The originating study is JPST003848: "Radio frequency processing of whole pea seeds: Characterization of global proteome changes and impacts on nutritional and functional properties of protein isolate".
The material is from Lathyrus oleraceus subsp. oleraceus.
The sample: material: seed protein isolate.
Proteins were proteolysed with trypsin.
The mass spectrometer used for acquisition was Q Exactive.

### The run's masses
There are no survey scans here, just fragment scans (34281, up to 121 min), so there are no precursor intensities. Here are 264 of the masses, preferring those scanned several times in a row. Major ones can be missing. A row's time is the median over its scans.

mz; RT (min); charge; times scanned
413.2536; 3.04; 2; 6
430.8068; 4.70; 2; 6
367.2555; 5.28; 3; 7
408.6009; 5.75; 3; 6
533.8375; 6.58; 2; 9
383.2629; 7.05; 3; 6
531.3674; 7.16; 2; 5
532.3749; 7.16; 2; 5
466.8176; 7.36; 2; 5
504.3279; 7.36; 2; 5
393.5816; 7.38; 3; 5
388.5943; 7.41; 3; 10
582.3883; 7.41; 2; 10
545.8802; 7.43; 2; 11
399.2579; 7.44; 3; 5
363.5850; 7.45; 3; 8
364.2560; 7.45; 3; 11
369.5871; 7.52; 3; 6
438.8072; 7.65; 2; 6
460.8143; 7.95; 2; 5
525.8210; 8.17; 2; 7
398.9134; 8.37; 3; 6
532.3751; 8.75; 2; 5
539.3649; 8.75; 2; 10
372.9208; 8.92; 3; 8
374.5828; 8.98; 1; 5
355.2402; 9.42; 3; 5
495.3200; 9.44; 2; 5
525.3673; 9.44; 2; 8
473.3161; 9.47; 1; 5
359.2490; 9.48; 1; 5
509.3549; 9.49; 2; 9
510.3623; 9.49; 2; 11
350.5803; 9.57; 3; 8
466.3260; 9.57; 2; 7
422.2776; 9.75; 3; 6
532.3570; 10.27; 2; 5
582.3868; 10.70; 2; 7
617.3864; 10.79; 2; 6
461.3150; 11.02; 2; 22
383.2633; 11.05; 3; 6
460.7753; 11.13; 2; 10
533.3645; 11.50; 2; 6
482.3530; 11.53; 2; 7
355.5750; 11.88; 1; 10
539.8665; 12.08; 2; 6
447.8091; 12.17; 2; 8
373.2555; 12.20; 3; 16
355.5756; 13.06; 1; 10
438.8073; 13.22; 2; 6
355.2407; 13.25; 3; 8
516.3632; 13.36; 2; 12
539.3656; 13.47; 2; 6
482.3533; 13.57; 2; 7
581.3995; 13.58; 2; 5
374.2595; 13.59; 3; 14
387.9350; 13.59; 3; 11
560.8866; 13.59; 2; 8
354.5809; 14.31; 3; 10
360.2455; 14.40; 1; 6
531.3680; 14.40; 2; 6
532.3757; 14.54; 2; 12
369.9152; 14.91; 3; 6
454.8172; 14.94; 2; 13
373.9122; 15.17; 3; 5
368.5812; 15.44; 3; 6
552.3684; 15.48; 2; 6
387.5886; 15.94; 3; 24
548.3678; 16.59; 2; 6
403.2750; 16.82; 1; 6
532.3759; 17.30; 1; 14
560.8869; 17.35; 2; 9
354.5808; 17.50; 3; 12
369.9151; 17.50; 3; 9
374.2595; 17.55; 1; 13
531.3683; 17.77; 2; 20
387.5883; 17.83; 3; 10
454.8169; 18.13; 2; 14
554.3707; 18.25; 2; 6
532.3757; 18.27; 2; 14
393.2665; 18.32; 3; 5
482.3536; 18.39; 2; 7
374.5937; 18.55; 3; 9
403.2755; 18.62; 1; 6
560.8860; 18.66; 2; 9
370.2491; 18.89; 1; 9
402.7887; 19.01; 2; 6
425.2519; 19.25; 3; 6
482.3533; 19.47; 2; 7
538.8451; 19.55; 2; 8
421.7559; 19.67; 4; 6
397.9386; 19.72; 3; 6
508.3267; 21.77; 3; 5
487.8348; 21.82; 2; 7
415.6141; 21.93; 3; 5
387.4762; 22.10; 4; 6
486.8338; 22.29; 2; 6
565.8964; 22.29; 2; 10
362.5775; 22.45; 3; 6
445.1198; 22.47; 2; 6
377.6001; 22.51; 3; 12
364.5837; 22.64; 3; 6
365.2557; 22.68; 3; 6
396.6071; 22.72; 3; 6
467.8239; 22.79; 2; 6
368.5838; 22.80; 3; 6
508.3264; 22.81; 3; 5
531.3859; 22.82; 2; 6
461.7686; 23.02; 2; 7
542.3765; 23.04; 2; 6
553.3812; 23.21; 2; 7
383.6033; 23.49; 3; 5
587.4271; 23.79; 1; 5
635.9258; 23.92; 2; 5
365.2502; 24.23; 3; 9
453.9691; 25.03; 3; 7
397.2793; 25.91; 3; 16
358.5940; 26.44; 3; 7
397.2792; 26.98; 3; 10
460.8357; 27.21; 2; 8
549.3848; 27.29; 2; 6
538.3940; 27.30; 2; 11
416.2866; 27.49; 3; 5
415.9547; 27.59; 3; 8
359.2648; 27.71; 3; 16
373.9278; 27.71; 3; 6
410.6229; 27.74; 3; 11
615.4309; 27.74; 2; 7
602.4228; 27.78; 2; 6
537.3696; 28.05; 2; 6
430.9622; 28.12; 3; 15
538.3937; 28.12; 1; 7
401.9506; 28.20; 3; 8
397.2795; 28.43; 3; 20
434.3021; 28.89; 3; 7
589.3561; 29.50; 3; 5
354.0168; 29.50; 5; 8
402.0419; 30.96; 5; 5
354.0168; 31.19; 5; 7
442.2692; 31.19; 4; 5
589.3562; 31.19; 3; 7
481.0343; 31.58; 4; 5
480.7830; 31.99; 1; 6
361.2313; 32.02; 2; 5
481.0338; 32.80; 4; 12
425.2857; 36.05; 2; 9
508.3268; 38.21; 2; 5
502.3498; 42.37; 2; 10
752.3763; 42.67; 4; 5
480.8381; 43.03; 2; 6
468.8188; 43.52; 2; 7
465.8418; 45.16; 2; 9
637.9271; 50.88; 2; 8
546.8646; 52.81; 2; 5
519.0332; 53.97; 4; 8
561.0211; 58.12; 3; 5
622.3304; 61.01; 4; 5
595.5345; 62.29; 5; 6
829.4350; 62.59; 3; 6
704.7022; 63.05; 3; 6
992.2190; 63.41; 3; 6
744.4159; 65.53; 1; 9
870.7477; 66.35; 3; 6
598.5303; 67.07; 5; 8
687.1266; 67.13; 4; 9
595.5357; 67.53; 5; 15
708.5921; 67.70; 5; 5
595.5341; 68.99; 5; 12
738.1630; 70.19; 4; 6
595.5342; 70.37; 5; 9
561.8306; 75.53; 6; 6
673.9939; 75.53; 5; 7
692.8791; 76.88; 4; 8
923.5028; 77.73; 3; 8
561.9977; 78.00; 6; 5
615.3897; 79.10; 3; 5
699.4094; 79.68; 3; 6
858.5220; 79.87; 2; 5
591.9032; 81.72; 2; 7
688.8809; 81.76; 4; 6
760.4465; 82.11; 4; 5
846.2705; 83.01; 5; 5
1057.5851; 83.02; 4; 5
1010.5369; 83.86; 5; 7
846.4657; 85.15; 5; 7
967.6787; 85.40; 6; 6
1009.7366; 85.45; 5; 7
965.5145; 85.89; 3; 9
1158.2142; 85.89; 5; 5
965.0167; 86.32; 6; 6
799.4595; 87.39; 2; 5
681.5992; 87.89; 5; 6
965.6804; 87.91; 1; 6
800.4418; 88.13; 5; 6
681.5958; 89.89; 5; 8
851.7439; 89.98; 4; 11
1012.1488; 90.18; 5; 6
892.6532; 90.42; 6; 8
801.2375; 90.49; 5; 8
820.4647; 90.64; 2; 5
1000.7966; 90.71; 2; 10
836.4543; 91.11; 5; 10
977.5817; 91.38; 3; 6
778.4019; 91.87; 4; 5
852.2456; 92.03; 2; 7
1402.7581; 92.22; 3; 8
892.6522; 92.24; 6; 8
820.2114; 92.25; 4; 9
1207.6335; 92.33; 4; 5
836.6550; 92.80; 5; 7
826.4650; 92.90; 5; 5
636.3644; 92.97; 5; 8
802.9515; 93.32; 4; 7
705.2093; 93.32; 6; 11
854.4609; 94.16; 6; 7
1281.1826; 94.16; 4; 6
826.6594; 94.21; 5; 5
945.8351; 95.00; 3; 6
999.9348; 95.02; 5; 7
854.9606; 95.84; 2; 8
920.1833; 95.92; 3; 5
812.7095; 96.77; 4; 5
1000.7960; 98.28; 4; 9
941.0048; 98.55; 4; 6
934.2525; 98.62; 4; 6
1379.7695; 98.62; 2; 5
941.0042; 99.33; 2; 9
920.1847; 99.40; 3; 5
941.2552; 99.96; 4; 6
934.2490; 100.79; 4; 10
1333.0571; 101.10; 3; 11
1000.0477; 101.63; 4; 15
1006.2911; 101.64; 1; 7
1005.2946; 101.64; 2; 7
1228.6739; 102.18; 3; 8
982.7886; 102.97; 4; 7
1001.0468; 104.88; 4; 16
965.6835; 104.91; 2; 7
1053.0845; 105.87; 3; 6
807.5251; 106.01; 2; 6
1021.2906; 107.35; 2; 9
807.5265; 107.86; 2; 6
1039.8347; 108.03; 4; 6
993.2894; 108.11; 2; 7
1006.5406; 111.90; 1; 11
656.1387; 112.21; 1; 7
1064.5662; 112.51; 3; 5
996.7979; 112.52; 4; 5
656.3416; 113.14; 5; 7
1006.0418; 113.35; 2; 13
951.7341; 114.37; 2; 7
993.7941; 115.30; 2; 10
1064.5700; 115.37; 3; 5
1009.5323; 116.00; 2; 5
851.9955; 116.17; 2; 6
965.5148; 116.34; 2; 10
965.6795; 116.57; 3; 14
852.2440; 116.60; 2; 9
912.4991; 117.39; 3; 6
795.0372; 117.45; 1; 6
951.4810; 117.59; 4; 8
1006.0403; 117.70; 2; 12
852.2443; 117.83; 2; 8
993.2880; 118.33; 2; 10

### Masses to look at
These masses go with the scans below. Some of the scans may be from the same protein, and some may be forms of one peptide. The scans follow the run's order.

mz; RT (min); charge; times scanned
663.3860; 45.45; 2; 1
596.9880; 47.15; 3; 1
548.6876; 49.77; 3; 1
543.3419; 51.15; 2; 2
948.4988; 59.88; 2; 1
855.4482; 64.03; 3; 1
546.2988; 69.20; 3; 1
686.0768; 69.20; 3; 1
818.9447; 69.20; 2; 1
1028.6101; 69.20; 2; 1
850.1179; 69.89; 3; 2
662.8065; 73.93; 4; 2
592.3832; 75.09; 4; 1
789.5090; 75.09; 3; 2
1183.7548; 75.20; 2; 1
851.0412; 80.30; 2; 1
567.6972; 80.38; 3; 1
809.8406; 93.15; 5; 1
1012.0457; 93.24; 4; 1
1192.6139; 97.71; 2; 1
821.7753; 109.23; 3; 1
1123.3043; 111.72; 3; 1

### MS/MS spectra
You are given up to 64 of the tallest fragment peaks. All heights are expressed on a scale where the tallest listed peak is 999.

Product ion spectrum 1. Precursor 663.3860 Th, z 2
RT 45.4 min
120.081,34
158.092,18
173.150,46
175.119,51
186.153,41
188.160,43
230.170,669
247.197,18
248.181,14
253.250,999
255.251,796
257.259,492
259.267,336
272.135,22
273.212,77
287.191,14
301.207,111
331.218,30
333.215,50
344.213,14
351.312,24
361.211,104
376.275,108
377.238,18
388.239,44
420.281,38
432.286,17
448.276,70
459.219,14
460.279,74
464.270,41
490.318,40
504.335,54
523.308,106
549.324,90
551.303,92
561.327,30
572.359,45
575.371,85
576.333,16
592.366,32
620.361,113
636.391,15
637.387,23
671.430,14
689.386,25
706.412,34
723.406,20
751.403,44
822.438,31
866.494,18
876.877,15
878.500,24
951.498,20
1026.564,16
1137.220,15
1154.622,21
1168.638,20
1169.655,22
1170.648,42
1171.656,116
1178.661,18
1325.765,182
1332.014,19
What it could be:
1. (+229.16)-AFTAMAQK(+229.16): 99%
Source protein: Expansin-like A2 (KIW84_074091, A0A9D4ZY63)
Annotated peaks: 376.275 [y1] | 504.335 [y2] | 575.371 [y3] | 706.412 [y4] | 878.500 [y6] | 301.207 [b1] | 448.276 [b2] | 549.324 [b3] | 620.361 [b4] | 751.403 [b5] | 822.438 [b6] | 689.386 [y4-NH3] | 273.212 [a1] | 420.281 [a2] | 592.366 [a4] | 723.406 [a5] | 1325.765 [p] | 120.081 [imm F] | 230.170 [cleaved tag]

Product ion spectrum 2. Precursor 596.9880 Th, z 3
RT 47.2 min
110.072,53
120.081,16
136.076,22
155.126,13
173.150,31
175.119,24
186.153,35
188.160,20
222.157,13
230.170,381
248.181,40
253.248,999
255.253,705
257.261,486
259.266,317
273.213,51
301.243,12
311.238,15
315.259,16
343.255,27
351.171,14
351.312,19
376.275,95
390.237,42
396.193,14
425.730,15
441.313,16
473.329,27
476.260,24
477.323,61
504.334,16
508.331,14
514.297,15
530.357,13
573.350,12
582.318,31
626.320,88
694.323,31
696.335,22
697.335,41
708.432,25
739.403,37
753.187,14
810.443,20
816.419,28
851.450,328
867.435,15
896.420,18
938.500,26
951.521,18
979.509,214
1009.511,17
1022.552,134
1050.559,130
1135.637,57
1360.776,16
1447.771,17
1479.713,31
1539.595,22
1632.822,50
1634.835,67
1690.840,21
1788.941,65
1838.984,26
What it could be:
1. [+229.1629]-C[+45.9877]K[+229.1629]DQAIC[+45.9877]TK[+229.1629]: 90%
Source protein: Expansin-like A2 (KIW84_074091, A0A9D4ZY63)
Annotated peaks: 376.275 [y1] | 477.323 [y2] | 626.320 [y3] | 739.403 [y4] | 810.443 [y5] | 938.500 [y6] | 851.450 [b3] | 979.509 [b4] | 582.318 [b6²⁺] | 351.171 [a1] | 708.432 [a2] | 1788.941 [p] | 230.170 [cleaved tag]

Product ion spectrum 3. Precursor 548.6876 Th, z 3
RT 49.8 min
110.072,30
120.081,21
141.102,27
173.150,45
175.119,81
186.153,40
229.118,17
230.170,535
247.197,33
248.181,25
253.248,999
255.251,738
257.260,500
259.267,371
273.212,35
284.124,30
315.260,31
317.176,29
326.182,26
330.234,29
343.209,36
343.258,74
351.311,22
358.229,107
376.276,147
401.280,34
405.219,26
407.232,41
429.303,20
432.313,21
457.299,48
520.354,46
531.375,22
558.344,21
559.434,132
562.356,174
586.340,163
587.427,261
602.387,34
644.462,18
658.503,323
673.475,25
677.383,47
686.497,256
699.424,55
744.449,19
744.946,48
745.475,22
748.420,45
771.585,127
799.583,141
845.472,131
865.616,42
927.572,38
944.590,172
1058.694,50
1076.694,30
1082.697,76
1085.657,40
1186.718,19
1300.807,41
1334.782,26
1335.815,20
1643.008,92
What it could be:
1. (+229.16)-K(+229.16)VLPADWK(+229.16): 99%
Source protein: Expansin-like A2 (KIW84_074091, A0A9D4ZY63)
Annotated peaks: 376.276 [y1] | 562.356 [y2] | 677.383 [y3] | 748.420 [y4] | 845.472 [y5] | 587.427 [b1] | 686.497 [b2] | 799.583 [b3] | 1082.697 [b6] | 559.434 [a1] | 658.503 [a2] | 771.585 [a3] | 284.124 [internal-PAD] | 230.170 [cleaved tag]
Probably co-isolated: (+229.16)-QVEIPFK(+229.16)PAR (3+), giving 175.119 [y1] | 343.209 [y3] | 457.299 [b2] | 586.340 [b3] | 699.424 [b4] | 944.590 [y6] | 1186.718 [y8] | 1300.807 [b7]

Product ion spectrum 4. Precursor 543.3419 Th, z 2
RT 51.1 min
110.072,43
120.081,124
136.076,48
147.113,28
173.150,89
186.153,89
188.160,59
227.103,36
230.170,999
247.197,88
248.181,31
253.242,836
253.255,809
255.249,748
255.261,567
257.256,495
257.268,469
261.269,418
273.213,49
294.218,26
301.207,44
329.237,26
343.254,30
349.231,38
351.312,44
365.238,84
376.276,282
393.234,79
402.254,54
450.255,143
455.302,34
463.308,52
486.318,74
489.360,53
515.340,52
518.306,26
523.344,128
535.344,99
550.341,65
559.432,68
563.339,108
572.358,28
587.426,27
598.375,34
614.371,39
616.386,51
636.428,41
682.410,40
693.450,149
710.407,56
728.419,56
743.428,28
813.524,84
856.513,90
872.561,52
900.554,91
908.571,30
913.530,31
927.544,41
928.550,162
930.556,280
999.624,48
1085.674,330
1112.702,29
What it could be: none found

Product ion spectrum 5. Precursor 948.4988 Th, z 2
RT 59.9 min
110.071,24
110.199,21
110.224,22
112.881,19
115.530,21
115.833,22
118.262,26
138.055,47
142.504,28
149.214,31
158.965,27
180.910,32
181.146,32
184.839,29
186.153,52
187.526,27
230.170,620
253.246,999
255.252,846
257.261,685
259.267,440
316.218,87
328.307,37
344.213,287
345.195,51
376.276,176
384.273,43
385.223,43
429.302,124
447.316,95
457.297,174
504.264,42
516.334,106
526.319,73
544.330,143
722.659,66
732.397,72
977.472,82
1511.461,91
What it could be:
1. (+229.16)-NLSMGMNLNNMAK(+229.16): 99%
Source protein: Proliferating cell nuclear antigen (PCNA, O82134)
Annotated peaks: 376.276 [y1] | 447.316 [y2] | 344.213 [b1] | 457.297 [b2] | 544.330 [b3] | 732.397 [b5] | 977.472 [b7] | 526.319 [b3-H2O] | 316.218 [a1] | 429.302 [a2] | 516.334 [a3] | 230.170 [cleaved tag]

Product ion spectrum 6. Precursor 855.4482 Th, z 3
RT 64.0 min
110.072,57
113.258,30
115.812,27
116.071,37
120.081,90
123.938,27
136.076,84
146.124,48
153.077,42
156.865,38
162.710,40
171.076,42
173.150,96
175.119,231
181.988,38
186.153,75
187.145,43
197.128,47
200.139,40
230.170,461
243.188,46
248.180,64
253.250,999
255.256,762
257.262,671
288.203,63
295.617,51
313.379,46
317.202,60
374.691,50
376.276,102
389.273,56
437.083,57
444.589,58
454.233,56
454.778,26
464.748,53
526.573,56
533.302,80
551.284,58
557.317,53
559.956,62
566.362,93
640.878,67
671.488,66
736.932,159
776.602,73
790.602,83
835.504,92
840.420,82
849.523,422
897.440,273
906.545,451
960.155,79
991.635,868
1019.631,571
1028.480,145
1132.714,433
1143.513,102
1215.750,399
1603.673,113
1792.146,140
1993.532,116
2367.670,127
What it could be:
1. (+229.16)-FK(+229.16)DGILM(+15.99)AADMGGSYGSTLR: 99%
Source protein: Proteasome subunit beta (KIW84_010986, A0A9D4YML7)
Annotated peaks: 175.119 [y1] | 288.203 [y2] | 533.302 [y5] | 840.420 [y8] | 897.440 [y9] | 1028.480 [y10] | 1143.513 [y11] | 849.523 [b3] | 906.545 [b4] | 1019.631 [b5] | 1132.714 [b6] | 1215.750 [b7-CH4SO] | 991.635 [a5] | 120.081 [imm F] | 136.076 [imm Y] | 230.170 [cleaved tag]

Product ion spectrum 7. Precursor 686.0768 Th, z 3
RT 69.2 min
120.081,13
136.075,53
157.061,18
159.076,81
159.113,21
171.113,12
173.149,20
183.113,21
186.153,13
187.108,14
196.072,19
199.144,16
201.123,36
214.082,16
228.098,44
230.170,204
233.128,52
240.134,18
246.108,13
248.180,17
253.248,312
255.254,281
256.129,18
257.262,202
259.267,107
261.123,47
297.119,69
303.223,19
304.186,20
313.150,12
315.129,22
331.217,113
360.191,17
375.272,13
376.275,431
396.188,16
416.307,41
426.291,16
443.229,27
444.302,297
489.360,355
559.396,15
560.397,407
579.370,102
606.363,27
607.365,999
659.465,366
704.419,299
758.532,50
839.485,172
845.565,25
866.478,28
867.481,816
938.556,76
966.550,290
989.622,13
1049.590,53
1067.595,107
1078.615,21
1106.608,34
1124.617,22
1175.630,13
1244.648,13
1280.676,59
What it could be:
1. (+229.16)-TLYPYVTGSSVVAIK(+229.16): 99%
Source protein: Proteasome subunit beta (KIW84_010986, A0A9D4YML7)
Annotated peaks: 376.275 [y1] | 489.360 [y2] | 560.397 [y3] | 659.465 [y4] | 758.532 [y5] | 845.565 [y6] | 989.622 [y8] | 331.217 [b1] | 444.302 [b2] | 607.365 [b3] | 704.419 [b4] | 867.481 [b5] | 966.550 [b6] | 1067.595 [b7] | 1124.617 [b8] | 426.291 [b2-H2O] | 1049.590 [b7-H2O] | 1106.608 [b8-H2O] | 1280.676 [b10-H2O] | 303.223 [a1] | 416.307 [a2] | 579.370 [a3] | 839.485 [a5] | 938.556 [a6] | 159.076 [internal-TG] | 159.113 [internal-SV-CO] | 171.113 [internal-VA] | 183.113 [internal-VT-H2O] | 187.108 [internal-SV] | 199.144 [internal-VV] | 201.123 [internal-VT] | 228.098 [internal-TGS-H2O] | 233.128 [internal-YP-CO] | 246.108 [internal-TGS] | 261.123 [internal-YP] | 360.191 [internal-PYV] | 136.075 [imm Y] | 230.170 [cleaved tag]

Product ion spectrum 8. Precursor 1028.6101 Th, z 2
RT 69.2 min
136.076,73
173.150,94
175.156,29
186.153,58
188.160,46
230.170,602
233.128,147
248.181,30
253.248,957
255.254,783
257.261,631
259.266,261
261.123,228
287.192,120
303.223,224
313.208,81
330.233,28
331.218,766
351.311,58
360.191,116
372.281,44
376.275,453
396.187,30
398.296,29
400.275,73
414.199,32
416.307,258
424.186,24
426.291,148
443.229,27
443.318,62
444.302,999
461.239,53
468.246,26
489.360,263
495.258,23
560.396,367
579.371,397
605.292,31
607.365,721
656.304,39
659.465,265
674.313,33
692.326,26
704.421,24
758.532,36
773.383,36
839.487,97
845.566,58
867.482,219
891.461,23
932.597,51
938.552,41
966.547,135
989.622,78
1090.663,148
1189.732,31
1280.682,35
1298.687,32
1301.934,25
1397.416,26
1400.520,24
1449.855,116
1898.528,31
The same neutral mass as scan 7, at another charge and at about the same time. The peaks in common include that scan's b6, y1, y2, y3, y4, y5, y6 and y8.
What it could be:
1. (+229.16)-TLYPYVTGSSVVAIK(+229.16): 99%
Source protein: Proteasome subunit beta (KIW84_010986, A0A9D4YML7)
Annotated peaks: 376.275 [y1] | 489.360 [y2] | 560.396 [y3] | 659.465 [y4] | 758.532 [y5] | 845.566 [y6] | 932.597 [y7] | 989.622 [y8] | 1090.663 [y9] | 1189.732 [y10] | 1449.855 [y12] | 331.218 [b1] | 444.302 [b2] | 607.365 [b3] | 704.421 [b4] | 867.482 [b5] | 966.547 [b6] | 1298.687 [b10] | 426.291 [b2-H2O] | 1280.682 [b10-H2O] | 303.223 [a1] | 416.307 [a2] | 579.371 [a3] | 839.487 [a5] | 938.552 [a6] | 233.128 [internal-YP-CO] | 261.123 [internal-YP] | 360.191 [internal-PYV] | 424.186 [internal-YPY] | 461.239 [internal-PYVT] | 605.292 [internal-PYVTGS] | 136.076 [imm Y] | 230.170 [cleaved tag]

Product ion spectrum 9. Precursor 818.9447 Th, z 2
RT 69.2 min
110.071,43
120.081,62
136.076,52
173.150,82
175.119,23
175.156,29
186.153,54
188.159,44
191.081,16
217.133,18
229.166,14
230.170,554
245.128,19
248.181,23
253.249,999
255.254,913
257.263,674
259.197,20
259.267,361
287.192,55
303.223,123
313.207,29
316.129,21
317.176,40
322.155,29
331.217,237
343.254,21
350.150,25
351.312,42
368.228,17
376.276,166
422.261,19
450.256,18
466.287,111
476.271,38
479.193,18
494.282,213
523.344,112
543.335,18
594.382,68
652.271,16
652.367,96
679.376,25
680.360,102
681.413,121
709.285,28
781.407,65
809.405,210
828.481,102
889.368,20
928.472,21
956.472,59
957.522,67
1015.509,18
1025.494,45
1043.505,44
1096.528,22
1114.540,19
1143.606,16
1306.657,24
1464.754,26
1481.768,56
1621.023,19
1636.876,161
What it could be:
1. (+229.16)-TYWEFSAFK(+229.16): 99%
Source protein: Proteasome subunit beta (KIW84_010986, A0A9D4YML7)
Annotated peaks: 376.276 [y1] | 523.344 [y2] | 594.382 [y3] | 681.413 [y4] | 828.481 [y5] | 957.522 [y6] | 1143.606 [y7] | 1306.657 [y8] | 331.217 [b1] | 494.282 [b2] | 680.360 [b3] | 809.405 [b4] | 956.472 [b5] | 1043.505 [b6] | 1114.540 [b7] | 476.271 [b2-H2O] | 1025.494 [b6-H2O] | 1096.528 [b7-H2O] | 303.223 [a1] | 466.287 [a2] | 652.367 [a3] | 781.407 [a4] | 928.472 [a5] | 1015.509 [a6] | 1636.876 [p] | 479.193 [internal-YWE] | 120.081 [imm F] | 136.076 [imm Y] | 230.170 [cleaved tag]

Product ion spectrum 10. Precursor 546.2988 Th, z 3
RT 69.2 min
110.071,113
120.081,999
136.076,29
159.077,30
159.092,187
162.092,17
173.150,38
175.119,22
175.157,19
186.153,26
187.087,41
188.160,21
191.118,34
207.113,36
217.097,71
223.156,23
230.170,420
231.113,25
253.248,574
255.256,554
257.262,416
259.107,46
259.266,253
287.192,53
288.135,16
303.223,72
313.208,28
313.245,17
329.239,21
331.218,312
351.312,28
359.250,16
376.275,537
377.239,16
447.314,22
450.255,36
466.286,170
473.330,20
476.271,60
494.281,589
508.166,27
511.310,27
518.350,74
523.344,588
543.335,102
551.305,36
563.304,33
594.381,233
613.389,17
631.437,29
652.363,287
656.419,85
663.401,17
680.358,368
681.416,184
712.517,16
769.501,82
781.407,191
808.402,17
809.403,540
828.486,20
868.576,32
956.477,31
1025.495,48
The same neutral mass as scan 9, in a different charge state and at about the same time. Recurring here: scan 9's b3, b4, b5, y1, y2, y3, y4 and y5.
What it could be:
1. (+229.16)-TYWEFSAFK(+229.16): 99%
Source protein: Proteasome subunit beta (KIW84_010986, A0A9D4YML7)
Annotated peaks: 376.275 [y1] | 523.344 [y2] | 594.381 [y3] | 681.416 [y4] | 828.486 [y5] | 331.218 [b1] | 494.281 [b2] | 680.358 [b3] | 809.403 [b4] | 956.477 [b5] | 359.250 [y1-NH3] | 663.401 [y4-H2O] | 563.304 [y7-H2O²⁺] | 476.271 [b2-H2O] | 1025.495 [b6-H2O] | 303.223 [a1] | 466.286 [a2] | 652.363 [a3] | 781.407 [a4] | 159.077 [internal-SA] | 120.081 [imm F] | 136.076 [imm Y] | 159.092 [imm W] | 230.170 [cleaved tag]

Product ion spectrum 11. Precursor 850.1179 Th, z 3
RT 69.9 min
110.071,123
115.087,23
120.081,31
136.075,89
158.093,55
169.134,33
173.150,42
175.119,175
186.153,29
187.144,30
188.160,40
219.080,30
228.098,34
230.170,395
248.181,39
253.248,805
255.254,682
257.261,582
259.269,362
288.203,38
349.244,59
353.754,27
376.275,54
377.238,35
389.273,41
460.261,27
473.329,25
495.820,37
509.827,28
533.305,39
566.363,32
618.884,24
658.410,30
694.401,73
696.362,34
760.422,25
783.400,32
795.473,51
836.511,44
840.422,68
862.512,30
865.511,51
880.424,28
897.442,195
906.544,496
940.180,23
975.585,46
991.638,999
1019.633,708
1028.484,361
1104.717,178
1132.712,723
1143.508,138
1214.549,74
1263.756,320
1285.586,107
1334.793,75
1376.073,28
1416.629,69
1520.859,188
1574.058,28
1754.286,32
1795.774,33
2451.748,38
Compared with scan 6, this peptide measures about 15.99 Da lighter. Shared peaks include scan 6's b6, y1, y2, y5, y8, y9, y10 and y11.
What it could be:
1. (+229.16)-FK(+229.16)DGILMAADMGGSYGSTLR: 99%
Source protein: Proteasome subunit beta (KIW84_010986, A0A9D4YML7)
Annotated peaks: 175.119 [y1] | 288.203 [y2] | 533.305 [y5] | 696.362 [y6] | 783.400 [y7] | 840.422 [y8] | 897.442 [y9] | 1028.484 [y10] | 1143.508 [y11] | 1214.549 [y12] | 1285.586 [y13] | 1416.629 [y14] | 377.238 [b1] | 906.544 [b4] | 1019.633 [b5] | 1132.712 [b6] | 1263.756 [b7] | 1334.793 [b8] | 1520.859 [b10] | 158.093 [y1-NH3] | 880.424 [y9-NH3] | 349.244 [a1] | 991.638 [a5] | 1104.717 [a6] | 120.081 [imm F] | 136.075 [imm Y] | 230.170 [cleaved tag]

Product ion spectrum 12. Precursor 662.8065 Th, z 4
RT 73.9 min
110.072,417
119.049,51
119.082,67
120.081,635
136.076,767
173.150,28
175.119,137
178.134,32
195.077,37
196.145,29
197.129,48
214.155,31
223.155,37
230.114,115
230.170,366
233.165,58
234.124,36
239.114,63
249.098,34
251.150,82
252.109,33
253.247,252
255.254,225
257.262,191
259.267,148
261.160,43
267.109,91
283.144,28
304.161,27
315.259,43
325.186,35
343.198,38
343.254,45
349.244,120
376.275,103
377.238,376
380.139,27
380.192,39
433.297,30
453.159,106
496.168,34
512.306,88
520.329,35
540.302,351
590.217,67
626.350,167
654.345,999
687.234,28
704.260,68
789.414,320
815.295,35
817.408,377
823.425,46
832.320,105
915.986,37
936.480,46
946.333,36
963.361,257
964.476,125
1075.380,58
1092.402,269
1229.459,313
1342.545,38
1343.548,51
What it could be:
1. [+229.1629]-FYNYFLTQLHEMQNHC[+45.9877]ER: 90%
Source protein: Bet v I/Major latex protein domain-containing protein (KIW84_044613, A0A9D5AQL9)
Annotated peaks: 175.119 [y1] | 304.161 [y2] | 453.159 [y3] | 590.217 [y4] | 704.260 [y5] | 832.320 [y6] | 963.361 [y7] | 1092.402 [y8] | 1229.459 [y9] | 1342.545 [y10] | 377.238 [b1] | 540.302 [b2] | 654.345 [b3] | 817.408 [b4] | 964.476 [b5] | 687.234 [y5-NH3] | 815.295 [y6-NH3] | 946.333 [y7-NH3] | 1075.380 [y8-NH3] | 349.244 [a1] | 512.306 [a2] | 626.350 [a3] | 789.414 [a4] | 936.480 [a5] | 223.155 [internal-LH-CO] | 230.114 [internal-TQ] | 233.165 [internal-FL-CO] | 239.114 [internal-HE-CO] | 249.098 [internal-HE-H2O] | 251.150 [internal-LH] | 252.109 [internal-NH] | 261.160 [internal-FL] | 267.109 [internal-HE] | 325.186 [internal-LTQ-H2O] | 343.198 [internal-LTQ] | 380.192 [internal-LHE] | 110.072 [imm H] | 120.081 [imm F] | 136.076 [imm Y] | 230.170 [cleaved tag] | 1343.548 [y10 iso1]

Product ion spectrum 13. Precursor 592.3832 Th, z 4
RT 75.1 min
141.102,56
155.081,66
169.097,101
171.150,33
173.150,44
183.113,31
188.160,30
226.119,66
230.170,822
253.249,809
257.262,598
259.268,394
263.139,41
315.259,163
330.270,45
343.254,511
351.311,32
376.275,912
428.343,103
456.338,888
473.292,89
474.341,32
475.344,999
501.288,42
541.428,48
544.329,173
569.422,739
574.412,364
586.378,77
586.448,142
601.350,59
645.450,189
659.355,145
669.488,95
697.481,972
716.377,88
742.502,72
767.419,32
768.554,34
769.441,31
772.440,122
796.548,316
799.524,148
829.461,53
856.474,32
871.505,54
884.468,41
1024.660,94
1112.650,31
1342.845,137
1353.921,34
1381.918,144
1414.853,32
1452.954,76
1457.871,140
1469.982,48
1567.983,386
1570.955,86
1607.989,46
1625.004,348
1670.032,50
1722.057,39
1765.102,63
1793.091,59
What it could be:
1. (+229.16)-LILQVIDK(+229.16)ADGPAVVK(+229.16): 99%
Source protein: Bet v I/Major latex protein domain-containing protein (KIW84_044613, A0A9D5AQL9)
Annotated peaks: 376.275 [y1] | 475.344 [y2] | 574.412 [y3] | 645.450 [y4] | 742.502 [y5] | 799.524 [y6] | 1342.845 [y9] | 1457.871 [y10] | 1570.955 [y11] | 1670.032 [y12] | 343.254 [b1] | 456.338 [b2] | 569.422 [b3] | 697.481 [b4] | 796.548 [b5] | 1024.660 [b7] | 1381.918 [b8] | 1452.954 [b9] | 1567.983 [b10] | 1625.004 [b11] | 1722.057 [b12] | 1793.091 [b13] | 1607.989 [b11-NH3] | 315.259 [a1] | 428.343 [a2] | 541.428 [a3] | 669.488 [a4] | 768.554 [a5] | 1353.921 [a8] | 1765.102 [a13] | 141.102 [internal-PA-CO] | 155.081 [internal-GP] | 169.097 [internal-PA] | 226.119 [internal-GPA] | 473.292 [internal-DK(+229.16)] | 544.329 [internal-DK(+229.16)A] | 586.378 [internal-IDK(+229.16)] | 601.350 [internal-K(+229.16)ADG] | 659.355 [internal-DK(+229.16)AD] | 230.170 [cleaved tag]

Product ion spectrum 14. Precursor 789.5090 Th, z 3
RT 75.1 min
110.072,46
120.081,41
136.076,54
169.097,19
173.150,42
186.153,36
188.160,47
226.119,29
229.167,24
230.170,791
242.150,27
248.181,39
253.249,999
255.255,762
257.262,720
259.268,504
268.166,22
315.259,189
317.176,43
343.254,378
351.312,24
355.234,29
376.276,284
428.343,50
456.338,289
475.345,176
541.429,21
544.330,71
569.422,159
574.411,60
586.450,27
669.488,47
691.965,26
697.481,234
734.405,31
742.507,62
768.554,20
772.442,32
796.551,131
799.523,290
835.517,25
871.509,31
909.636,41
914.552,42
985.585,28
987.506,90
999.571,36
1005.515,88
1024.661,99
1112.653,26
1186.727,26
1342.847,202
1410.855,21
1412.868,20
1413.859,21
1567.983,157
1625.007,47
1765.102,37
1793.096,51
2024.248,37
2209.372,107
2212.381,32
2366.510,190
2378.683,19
The same neutral mass as scan 13, at another charge and at about the same time. Recurring here: that scan's b11, b13, y1, y2, y3, y5, y6 and y9.
What it could be:
1. (+229.16)-LILQVIDK(+229.16)ADGPAVVK(+229.16): 99%
Source protein: Bet v I/Major latex protein domain-containing protein (KIW84_044613, A0A9D5AQL9)
Annotated peaks: 376.276 [y1] | 475.345 [y2] | 574.411 [y3] | 742.507 [y5] | 799.523 [y6] | 914.552 [y7] | 985.585 [y8] | 1342.847 [y9] | 835.517 [y12²⁺] | 2024.248 [y15] | 343.254 [b1] | 456.338 [b2] | 569.422 [b3] | 697.481 [b4] | 796.551 [b5] | 909.636 [b6] | 1024.661 [b7] | 1567.983 [b10] | 1625.007 [b11] | 1793.096 [b13] | 315.259 [a1] | 428.343 [a2] | 541.429 [a3] | 669.488 [a4] | 768.554 [a5] | 1765.102 [a13] | 2366.510 [p] | 226.119 [internal-GPA] | 268.166 [internal-PAV] | 355.234 [internal-ILQ] | 544.330 [internal-DK(+229.16)A] | 230.170 [cleaved tag]

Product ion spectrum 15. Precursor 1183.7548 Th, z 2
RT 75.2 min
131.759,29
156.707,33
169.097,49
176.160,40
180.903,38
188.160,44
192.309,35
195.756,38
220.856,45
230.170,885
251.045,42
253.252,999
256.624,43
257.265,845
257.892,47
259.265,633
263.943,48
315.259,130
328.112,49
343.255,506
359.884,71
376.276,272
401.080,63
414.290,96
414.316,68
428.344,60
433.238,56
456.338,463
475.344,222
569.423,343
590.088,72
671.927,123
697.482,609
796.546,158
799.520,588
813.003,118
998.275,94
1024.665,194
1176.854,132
The same neutral mass as scan 13, in a different charge state and at about the same time. The peaks in common include that scan's b2, b3, b4, b5, b7, y1, y2 and y6.
What it could be:
1. (+229.16)-LILQVIDK(+229.16)ADGPAVVK(+229.16): 99%
Source protein: Bet v I/Major latex protein domain-containing protein (KIW84_044613, A0A9D5AQL9)
Annotated peaks: 376.276 [y1] | 475.344 [y2] | 799.520 [y6] | 671.927 [y9²⁺] | 343.255 [b1] | 456.338 [b2] | 569.423 [b3] | 697.482 [b4] | 796.546 [b5] | 1024.665 [b7] | 813.003 [b11²⁺] | 315.259 [a1] | 428.344 [a2] | 169.097 [internal-PA] | 230.170 [cleaved tag]

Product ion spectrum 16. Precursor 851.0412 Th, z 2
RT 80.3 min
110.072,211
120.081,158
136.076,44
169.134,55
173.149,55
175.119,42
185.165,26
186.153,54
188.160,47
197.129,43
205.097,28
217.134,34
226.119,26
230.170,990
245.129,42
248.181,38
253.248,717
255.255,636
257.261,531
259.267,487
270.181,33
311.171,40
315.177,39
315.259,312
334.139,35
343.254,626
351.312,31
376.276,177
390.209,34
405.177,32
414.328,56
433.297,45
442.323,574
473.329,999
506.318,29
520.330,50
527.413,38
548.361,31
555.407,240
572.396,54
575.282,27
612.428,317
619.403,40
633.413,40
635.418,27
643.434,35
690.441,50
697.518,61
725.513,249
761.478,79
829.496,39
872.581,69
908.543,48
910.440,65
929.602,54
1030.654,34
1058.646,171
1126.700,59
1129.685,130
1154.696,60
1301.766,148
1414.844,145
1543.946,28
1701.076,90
What it could be:
1. (+229.16)-IVIGLFGEAVPK(+229.16): 99%
Source protein: Peptidyl-prolyl cis-trans isomerase (KIW84_064279, A0A9D4WB51)
Annotated peaks: 376.276 [y1] | 473.329 [y2] | 572.396 [y3] | 643.434 [y4] | 829.496 [y6] | 343.254 [b1] | 442.323 [b2] | 555.407 [b3] | 612.428 [b4] | 725.513 [b5] | 872.581 [b6] | 929.602 [b7] | 1058.646 [b8] | 1129.685 [b9] | 315.259 [a1] | 414.328 [a2] | 527.413 [a3] | 697.518 [a5] | 1030.654 [a8] | 1701.076 [p] | 169.134 [internal-VP-CO] | 197.129 [internal-VP] | 205.097 [internal-FG] | 270.181 [internal-VIG] | 334.139 [internal-FGE] | 405.177 [internal-FGEA] | 120.081 [imm F] | 230.170 [cleaved tag]

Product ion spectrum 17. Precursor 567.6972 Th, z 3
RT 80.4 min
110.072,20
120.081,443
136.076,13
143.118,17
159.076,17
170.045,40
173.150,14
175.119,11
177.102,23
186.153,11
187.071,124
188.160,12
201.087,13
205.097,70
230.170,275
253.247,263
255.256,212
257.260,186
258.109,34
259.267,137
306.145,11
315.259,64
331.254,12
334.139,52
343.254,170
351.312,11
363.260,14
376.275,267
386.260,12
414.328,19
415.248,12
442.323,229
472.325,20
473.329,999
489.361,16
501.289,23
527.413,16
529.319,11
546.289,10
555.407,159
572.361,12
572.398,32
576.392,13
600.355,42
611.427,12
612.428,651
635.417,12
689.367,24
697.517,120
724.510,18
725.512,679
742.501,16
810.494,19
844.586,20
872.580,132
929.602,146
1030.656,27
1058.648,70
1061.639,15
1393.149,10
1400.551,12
The same neutral mass as scan 16, in a different charge state and at about the same time. Shared peaks include scan 16's b4, b5, b6, b7, b8, y1, y2 and y3.
What it could be:
1. (+229.16)-IVIGLFGEAVPK(+229.16): 99%
Source protein: Peptidyl-prolyl cis-trans isomerase (KIW84_064279, A0A9D4WB51)
Annotated peaks: 376.275 [y1] | 473.329 [y2] | 572.398 [y3] | 415.248 [y6²⁺] | 343.254 [b1] | 442.323 [b2] | 555.407 [b3] | 612.428 [b4] | 725.512 [b5] | 872.580 [b6] | 929.602 [b7] | 1058.648 [b8] | 315.259 [a1] | 414.328 [a2] | 527.413 [a3] | 697.517 [a5] | 844.586 [a6] | 1030.656 [a8] | 159.076 [internal-GE-CO] | 177.102 [internal-FG-CO] | 187.071 [internal-GE] | 201.087 [internal-EA] | 205.097 [internal-FG] | 258.109 [internal-GEA] | 334.139 [internal-FGE] | 120.081 [imm F] | 230.170 [cleaved tag]

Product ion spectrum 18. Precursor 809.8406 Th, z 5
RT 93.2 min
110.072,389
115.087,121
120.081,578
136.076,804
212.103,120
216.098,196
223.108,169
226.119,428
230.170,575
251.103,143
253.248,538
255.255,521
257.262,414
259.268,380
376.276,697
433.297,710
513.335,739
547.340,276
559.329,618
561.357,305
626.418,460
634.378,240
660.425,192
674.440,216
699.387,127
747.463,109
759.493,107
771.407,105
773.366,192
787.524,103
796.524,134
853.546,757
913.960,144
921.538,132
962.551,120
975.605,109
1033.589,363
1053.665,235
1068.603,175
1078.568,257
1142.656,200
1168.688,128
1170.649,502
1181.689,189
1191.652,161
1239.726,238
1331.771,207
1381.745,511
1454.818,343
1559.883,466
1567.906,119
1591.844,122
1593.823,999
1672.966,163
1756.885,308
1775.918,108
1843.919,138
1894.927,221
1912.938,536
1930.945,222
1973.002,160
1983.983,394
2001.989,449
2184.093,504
What it could be:
1. (+229.16)-YLQINTAHPNPDYSSAISYLISQADSIGGILHK(+229.16): 90%
Source protein: N-acyl-aliphatic-L-amino acid amidohydrolase (KIW84_022447, A0A9D4YAH0)
Annotated peaks: 376.276 [y1] | 513.335 [y2] | 626.418 [y3] | 796.524 [y5] | 853.546 [y6] | 1053.665 [y8] | 1168.688 [y9] | 1239.726 [y10] | 1454.818 [y12] | 1567.906 [y13] | 634.378 [b3] | 747.463 [b4] | 962.551 [b6] | 1033.589 [b7] | 1170.649 [b8] | 1381.745 [b10] | 1593.823 [b12] | 1756.885 [b13] | 1843.919 [b14] | 1930.945 [b15] | 2001.989 [b16] | 1912.938 [b15-H2O] | 1983.983 [b16-H2O] | 2184.093 [b18-H2O] | 1142.656 [a8] | 212.103 [internal-PN] | 216.098 [internal-NT] | 223.108 [internal-YS-CO] | 251.103 [internal-YS] | 110.072 [imm H] | 136.076 [imm Y] | 230.170 [cleaved tag]

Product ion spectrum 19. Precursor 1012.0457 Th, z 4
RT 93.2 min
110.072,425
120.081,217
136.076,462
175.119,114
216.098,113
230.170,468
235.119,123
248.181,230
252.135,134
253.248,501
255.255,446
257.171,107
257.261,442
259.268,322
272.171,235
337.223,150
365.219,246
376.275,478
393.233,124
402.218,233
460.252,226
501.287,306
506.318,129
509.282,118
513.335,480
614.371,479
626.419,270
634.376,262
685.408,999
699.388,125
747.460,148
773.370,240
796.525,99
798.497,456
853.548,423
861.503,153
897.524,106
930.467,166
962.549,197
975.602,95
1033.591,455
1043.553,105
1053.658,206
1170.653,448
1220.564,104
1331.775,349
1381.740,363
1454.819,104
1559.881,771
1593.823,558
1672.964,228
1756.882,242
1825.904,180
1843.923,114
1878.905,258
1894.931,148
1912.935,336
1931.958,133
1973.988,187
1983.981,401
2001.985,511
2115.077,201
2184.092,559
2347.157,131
The same neutral mass as scan 18, at another charge and at about the same time. Shared peaks include scan 18's b16, y1, y2, y3, y5, y6, y8 and y12.
What it could be:
1. (+229.16)-YLQINTAHPNPDYSSAISYLISQADSIGGILHK(+229.16): 99%
Source protein: N-acyl-aliphatic-L-amino acid amidohydrolase (KIW84_022447, A0A9D4YAH0)
Annotated peaks: 376.275 [y1] | 513.335 [y2] | 257.171 [y2²⁺] | 626.419 [y3] | 796.525 [y5] | 853.548 [y6] | 1053.658 [y8] | 1454.819 [y12] | 393.233 [b1] | 506.318 [b2] | 634.376 [b3] | 747.460 [b4] | 861.503 [b5] | 962.549 [b6] | 1033.591 [b7] | 1170.653 [b8] | 1381.740 [b10] | 1593.823 [b12] | 1756.882 [b13] | 1843.923 [b14] | 2001.985 [b16] | 2115.077 [b17] | 1825.904 [b14-H2O] | 1912.935 [b15-H2O] | 1983.981 [b16-H2O] | 2184.092 [b18-H2O] | 2347.157 [b19-H2O] | 1973.988 [a16] | 216.098 [internal-NT] | 235.119 [internal-HP] | 110.072 [imm H] | 136.076 [imm Y] | 230.170 [cleaved tag]

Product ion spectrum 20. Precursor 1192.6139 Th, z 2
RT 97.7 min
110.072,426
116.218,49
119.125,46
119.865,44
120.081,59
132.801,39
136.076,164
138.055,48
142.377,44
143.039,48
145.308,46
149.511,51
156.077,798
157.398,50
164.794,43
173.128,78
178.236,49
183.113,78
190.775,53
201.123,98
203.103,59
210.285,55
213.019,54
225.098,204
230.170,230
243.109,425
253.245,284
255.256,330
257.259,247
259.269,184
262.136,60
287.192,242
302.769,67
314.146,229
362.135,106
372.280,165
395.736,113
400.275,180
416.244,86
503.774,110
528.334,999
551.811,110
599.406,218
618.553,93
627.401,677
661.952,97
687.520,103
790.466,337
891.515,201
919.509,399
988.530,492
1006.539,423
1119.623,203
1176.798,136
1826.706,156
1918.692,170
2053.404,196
What it could be:
1. (+229.16)-GIQVYESLISSLSSFTEASH: 99%
Source protein: N-acyl-aliphatic-L-amino acid amidohydrolase (KIW84_022447, A0A9D4YAH0)
Annotated peaks: 156.077 [y1] | 243.109 [y2] | 314.146 [y3] | 287.192 [b1] | 400.275 [b2] | 528.334 [b3] | 627.401 [b4] | 790.466 [b5] | 919.509 [b6] | 1006.539 [b7] | 1119.623 [b8] | 225.098 [y2-H2O] | 988.530 [b7-H2O] | 372.280 [a2] | 599.406 [a4] | 891.515 [a6] | 173.128 [internal-SL-CO] | 183.113 [internal-SL-H2O] | 201.123 [internal-SL] | 110.072 [imm H] | 120.081 [imm F] | 136.076 [imm Y] | 230.170 [cleaved tag]

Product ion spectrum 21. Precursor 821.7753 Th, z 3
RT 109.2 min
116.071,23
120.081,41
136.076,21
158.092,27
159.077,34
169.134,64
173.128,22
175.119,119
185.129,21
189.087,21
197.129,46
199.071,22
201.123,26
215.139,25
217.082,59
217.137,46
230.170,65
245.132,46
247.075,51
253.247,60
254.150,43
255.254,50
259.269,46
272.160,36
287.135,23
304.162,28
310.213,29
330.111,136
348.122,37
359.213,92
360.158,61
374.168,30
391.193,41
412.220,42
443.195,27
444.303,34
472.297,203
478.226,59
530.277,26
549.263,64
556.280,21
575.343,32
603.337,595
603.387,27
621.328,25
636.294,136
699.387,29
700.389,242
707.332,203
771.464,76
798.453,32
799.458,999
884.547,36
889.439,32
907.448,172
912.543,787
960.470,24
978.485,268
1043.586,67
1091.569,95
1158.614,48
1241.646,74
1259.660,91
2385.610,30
What it could be:
1. (+229.16)-EIMPVLMDTLIASLASASSER: 99%
Source protein: TOG domain-containing protein (KIW84_030259, A0A9D5AZ25)
Annotated peaks: 175.119 [y1] | 304.162 [y2] | 391.193 [y3] | 478.226 [y4] | 549.263 [y5] | 636.294 [y6] | 707.332 [y7] | 907.448 [y9] | 978.485 [y10] | 1091.569 [y11] | 359.213 [b1] | 472.297 [b2] | 603.337 [b3] | 700.389 [b4] | 799.458 [b5] | 912.543 [b6] | 1043.586 [b7] | 1158.614 [b8] | 1259.660 [b9] | 158.092 [y1-NH3] | 287.135 [y2-NH3] | 374.168 [y3-NH3] | 889.439 [y9-H2O] | 960.470 [y10-H2O] | 1241.646 [b9-H2O] | 444.303 [a2] | 575.343 [a3] | 771.464 [a5] | 884.547 [a6] | 159.077 [internal-AS] | 169.134 [internal-PV-CO] | 173.128 [internal-SL-CO] | 185.129 [internal-IA] | 189.087 [internal-DT-CO] | 197.129 [internal-PV] | 199.071 [internal-DT-H2O] | 201.123 [internal-SL] | 215.139 [internal-TL] | 217.082 [internal-DT] | 217.137 [internal-IM-CO] | 245.132 [internal-IM] | 247.075 [internal-MD] | 254.150 [internal-IAS-H2O] | 272.160 [internal-IAS] | 310.213 [internal-PVL] | 330.111 [internal-MDT-H2O] | 348.122 [internal-MDT] | 360.158 [internal-LMD] | 556.280 [internal-PVLMD] | 230.170 [cleaved tag]

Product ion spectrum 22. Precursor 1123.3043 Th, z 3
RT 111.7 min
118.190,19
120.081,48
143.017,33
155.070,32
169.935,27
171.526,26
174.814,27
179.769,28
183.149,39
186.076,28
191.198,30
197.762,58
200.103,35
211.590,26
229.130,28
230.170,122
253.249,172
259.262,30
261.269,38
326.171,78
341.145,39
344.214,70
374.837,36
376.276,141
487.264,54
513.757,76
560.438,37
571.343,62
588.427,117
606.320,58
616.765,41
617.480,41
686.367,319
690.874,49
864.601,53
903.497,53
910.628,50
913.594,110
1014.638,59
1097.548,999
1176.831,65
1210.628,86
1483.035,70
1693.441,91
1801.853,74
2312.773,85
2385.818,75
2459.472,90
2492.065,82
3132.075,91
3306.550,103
What it could be:
1. (+229.16)-NLNDPENAIIGAFAGALTGAITTPLDVIK(+229.16): 90%
Source protein: S-adenosylmethionine carrier 1 (KIW84_071365, A0A9D4ZUQ4)
Annotated peaks: 376.276 [y1] | 588.427 [y3] | 913.594 [y6] | 1014.638 [y7] | 344.214 [b1] | 571.343 [b3] | 686.367 [b4] | 1097.548 [b8] | 1210.628 [b9] | 200.103 [internal-AGA] | 326.171 [internal-PLD] | 341.145 [internal-PEN] | 120.081 [imm F] | 230.170 [cleaved tag]

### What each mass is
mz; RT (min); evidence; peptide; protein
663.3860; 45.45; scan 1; (+229.16)-AFTAMAQK(+229.16); Expansin-like A2 (A0A9D4ZY63)
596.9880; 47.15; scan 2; [+229.1629]-C[+45.9877]K[+229.1629]DQAIC[+45.9877]TK[+229.1629]; Expansin-like A2 (A0A9D4ZY63)
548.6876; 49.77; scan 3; (+229.16)-K(+229.16)VLPADWK(+229.16); Expansin-like A2 (A0A9D4ZY63)
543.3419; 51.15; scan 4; unassigned; -
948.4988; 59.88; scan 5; (+229.16)-NLSMGMNLNNMAK(+229.16); PCNA
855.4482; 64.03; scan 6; (+229.16)-FK(+229.16)DGILM(+15.99)AADMGGSYGSTLR; Proteasome subunit beta (A0A9D4YML7)
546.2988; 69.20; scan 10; (+229.16)-TYWEFSAFK(+229.16); Proteasome subunit beta (A0A9D4YML7)
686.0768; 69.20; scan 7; (+229.16)-TLYPYVTGSSVVAIK(+229.16); Proteasome subunit beta (A0A9D4YML7)
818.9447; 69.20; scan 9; (+229.16)-TYWEFSAFK(+229.16); Proteasome subunit beta (A0A9D4YML7)
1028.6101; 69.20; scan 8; (+229.16)-TLYPYVTGSSVVAIK(+229.16); Proteasome subunit beta (A0A9D4YML7)
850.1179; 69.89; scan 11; (+229.16)-FK(+229.16)DGILMAADMGGSYGSTLR; Proteasome subunit beta (A0A9D4YML7)
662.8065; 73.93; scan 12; [+229.1629]-FYNYFLTQLHEMQNHC[+45.9877]ER; Bet v I/Major latex protein domain-containing protein (A0A9D5AQL9)
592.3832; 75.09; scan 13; (+229.16)-LILQVIDK(+229.16)ADGPAVVK(+229.16); Bet v I/Major latex protein domain-containing protein (A0A9D5AQL9)
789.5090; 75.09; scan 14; (+229.16)-LILQVIDK(+229.16)ADGPAVVK(+229.16); Bet v I/Major latex protein domain-containing protein (A0A9D5AQL9)
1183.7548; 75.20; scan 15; (+229.16)-LILQVIDK(+229.16)ADGPAVVK(+229.16); Bet v I/Major latex protein domain-containing protein (A0A9D5AQL9)
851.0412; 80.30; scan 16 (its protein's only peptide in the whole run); (+229.16)-IVIGLFGEAVPK(+229.16); Peptidyl-prolyl cis-trans isomerase (A0A9D4WB51) (rests on one peptide)
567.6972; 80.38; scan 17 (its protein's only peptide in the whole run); (+229.16)-IVIGLFGEAVPK(+229.16); Peptidyl-prolyl cis-trans isomerase (A0A9D4WB51) (rests on one peptide)
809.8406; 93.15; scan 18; (+229.16)-YLQINTAHPNPDYSSAISYLISQADSIGGILHK(+229.16); N-acyl-aliphatic-L-amino acid amidohydrolase (A0A9D4YAH0)
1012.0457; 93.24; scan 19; (+229.16)-YLQINTAHPNPDYSSAISYLISQADSIGGILHK(+229.16); N-acyl-aliphatic-L-amino acid amidohydrolase (A0A9D4YAH0)
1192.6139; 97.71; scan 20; (+229.16)-GIQVYESLISSLSSFTEASH; N-acyl-aliphatic-L-amino acid amidohydrolase (A0A9D4YAH0)
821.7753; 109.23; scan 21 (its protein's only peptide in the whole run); (+229.16)-EIMPVLMDTLIASLASASSER; TOG domain-containing protein (A0A9D5AZ25) (rests on one peptide)
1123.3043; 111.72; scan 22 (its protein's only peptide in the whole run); (+229.16)-NLNDPENAIIGAFAGALTGAITTPLDVIK(+229.16); S-adenosylmethionine carrier 1 (A0A9D4ZUQ4) (rests on one peptide)

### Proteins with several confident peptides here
- Scans 1, 2 and 3: 3 peptides of Expansin-like A2 (KIW84_074091, A0A9D4ZY63). These scans cover residues 84-92, 116-123 and 231-238 of its 265 residues.
- Scans 6, 7, 8, 9, 10 and 11: 3 peptides of Proteasome subunit beta (KIW84_010986, A0A9D4YML7). These scans cover residues 10-44 and 214-222 of its 232 residues.
- Scans 12, 13, 14 and 15: 2 peptides of Bet v I/Major latex protein domain-containing protein (KIW84_044613, A0A9D5AQL9). These scans cover residues 52-69 and 133-148 of its 190 residues.
- Scans 18, 19 and 20: 2 peptides of N-acyl-aliphatic-L-amino acid amidohydrolase (KIW84_022447, A0A9D4YAH0). These scans cover residues 62-94 and 443-462 of its 462 residues.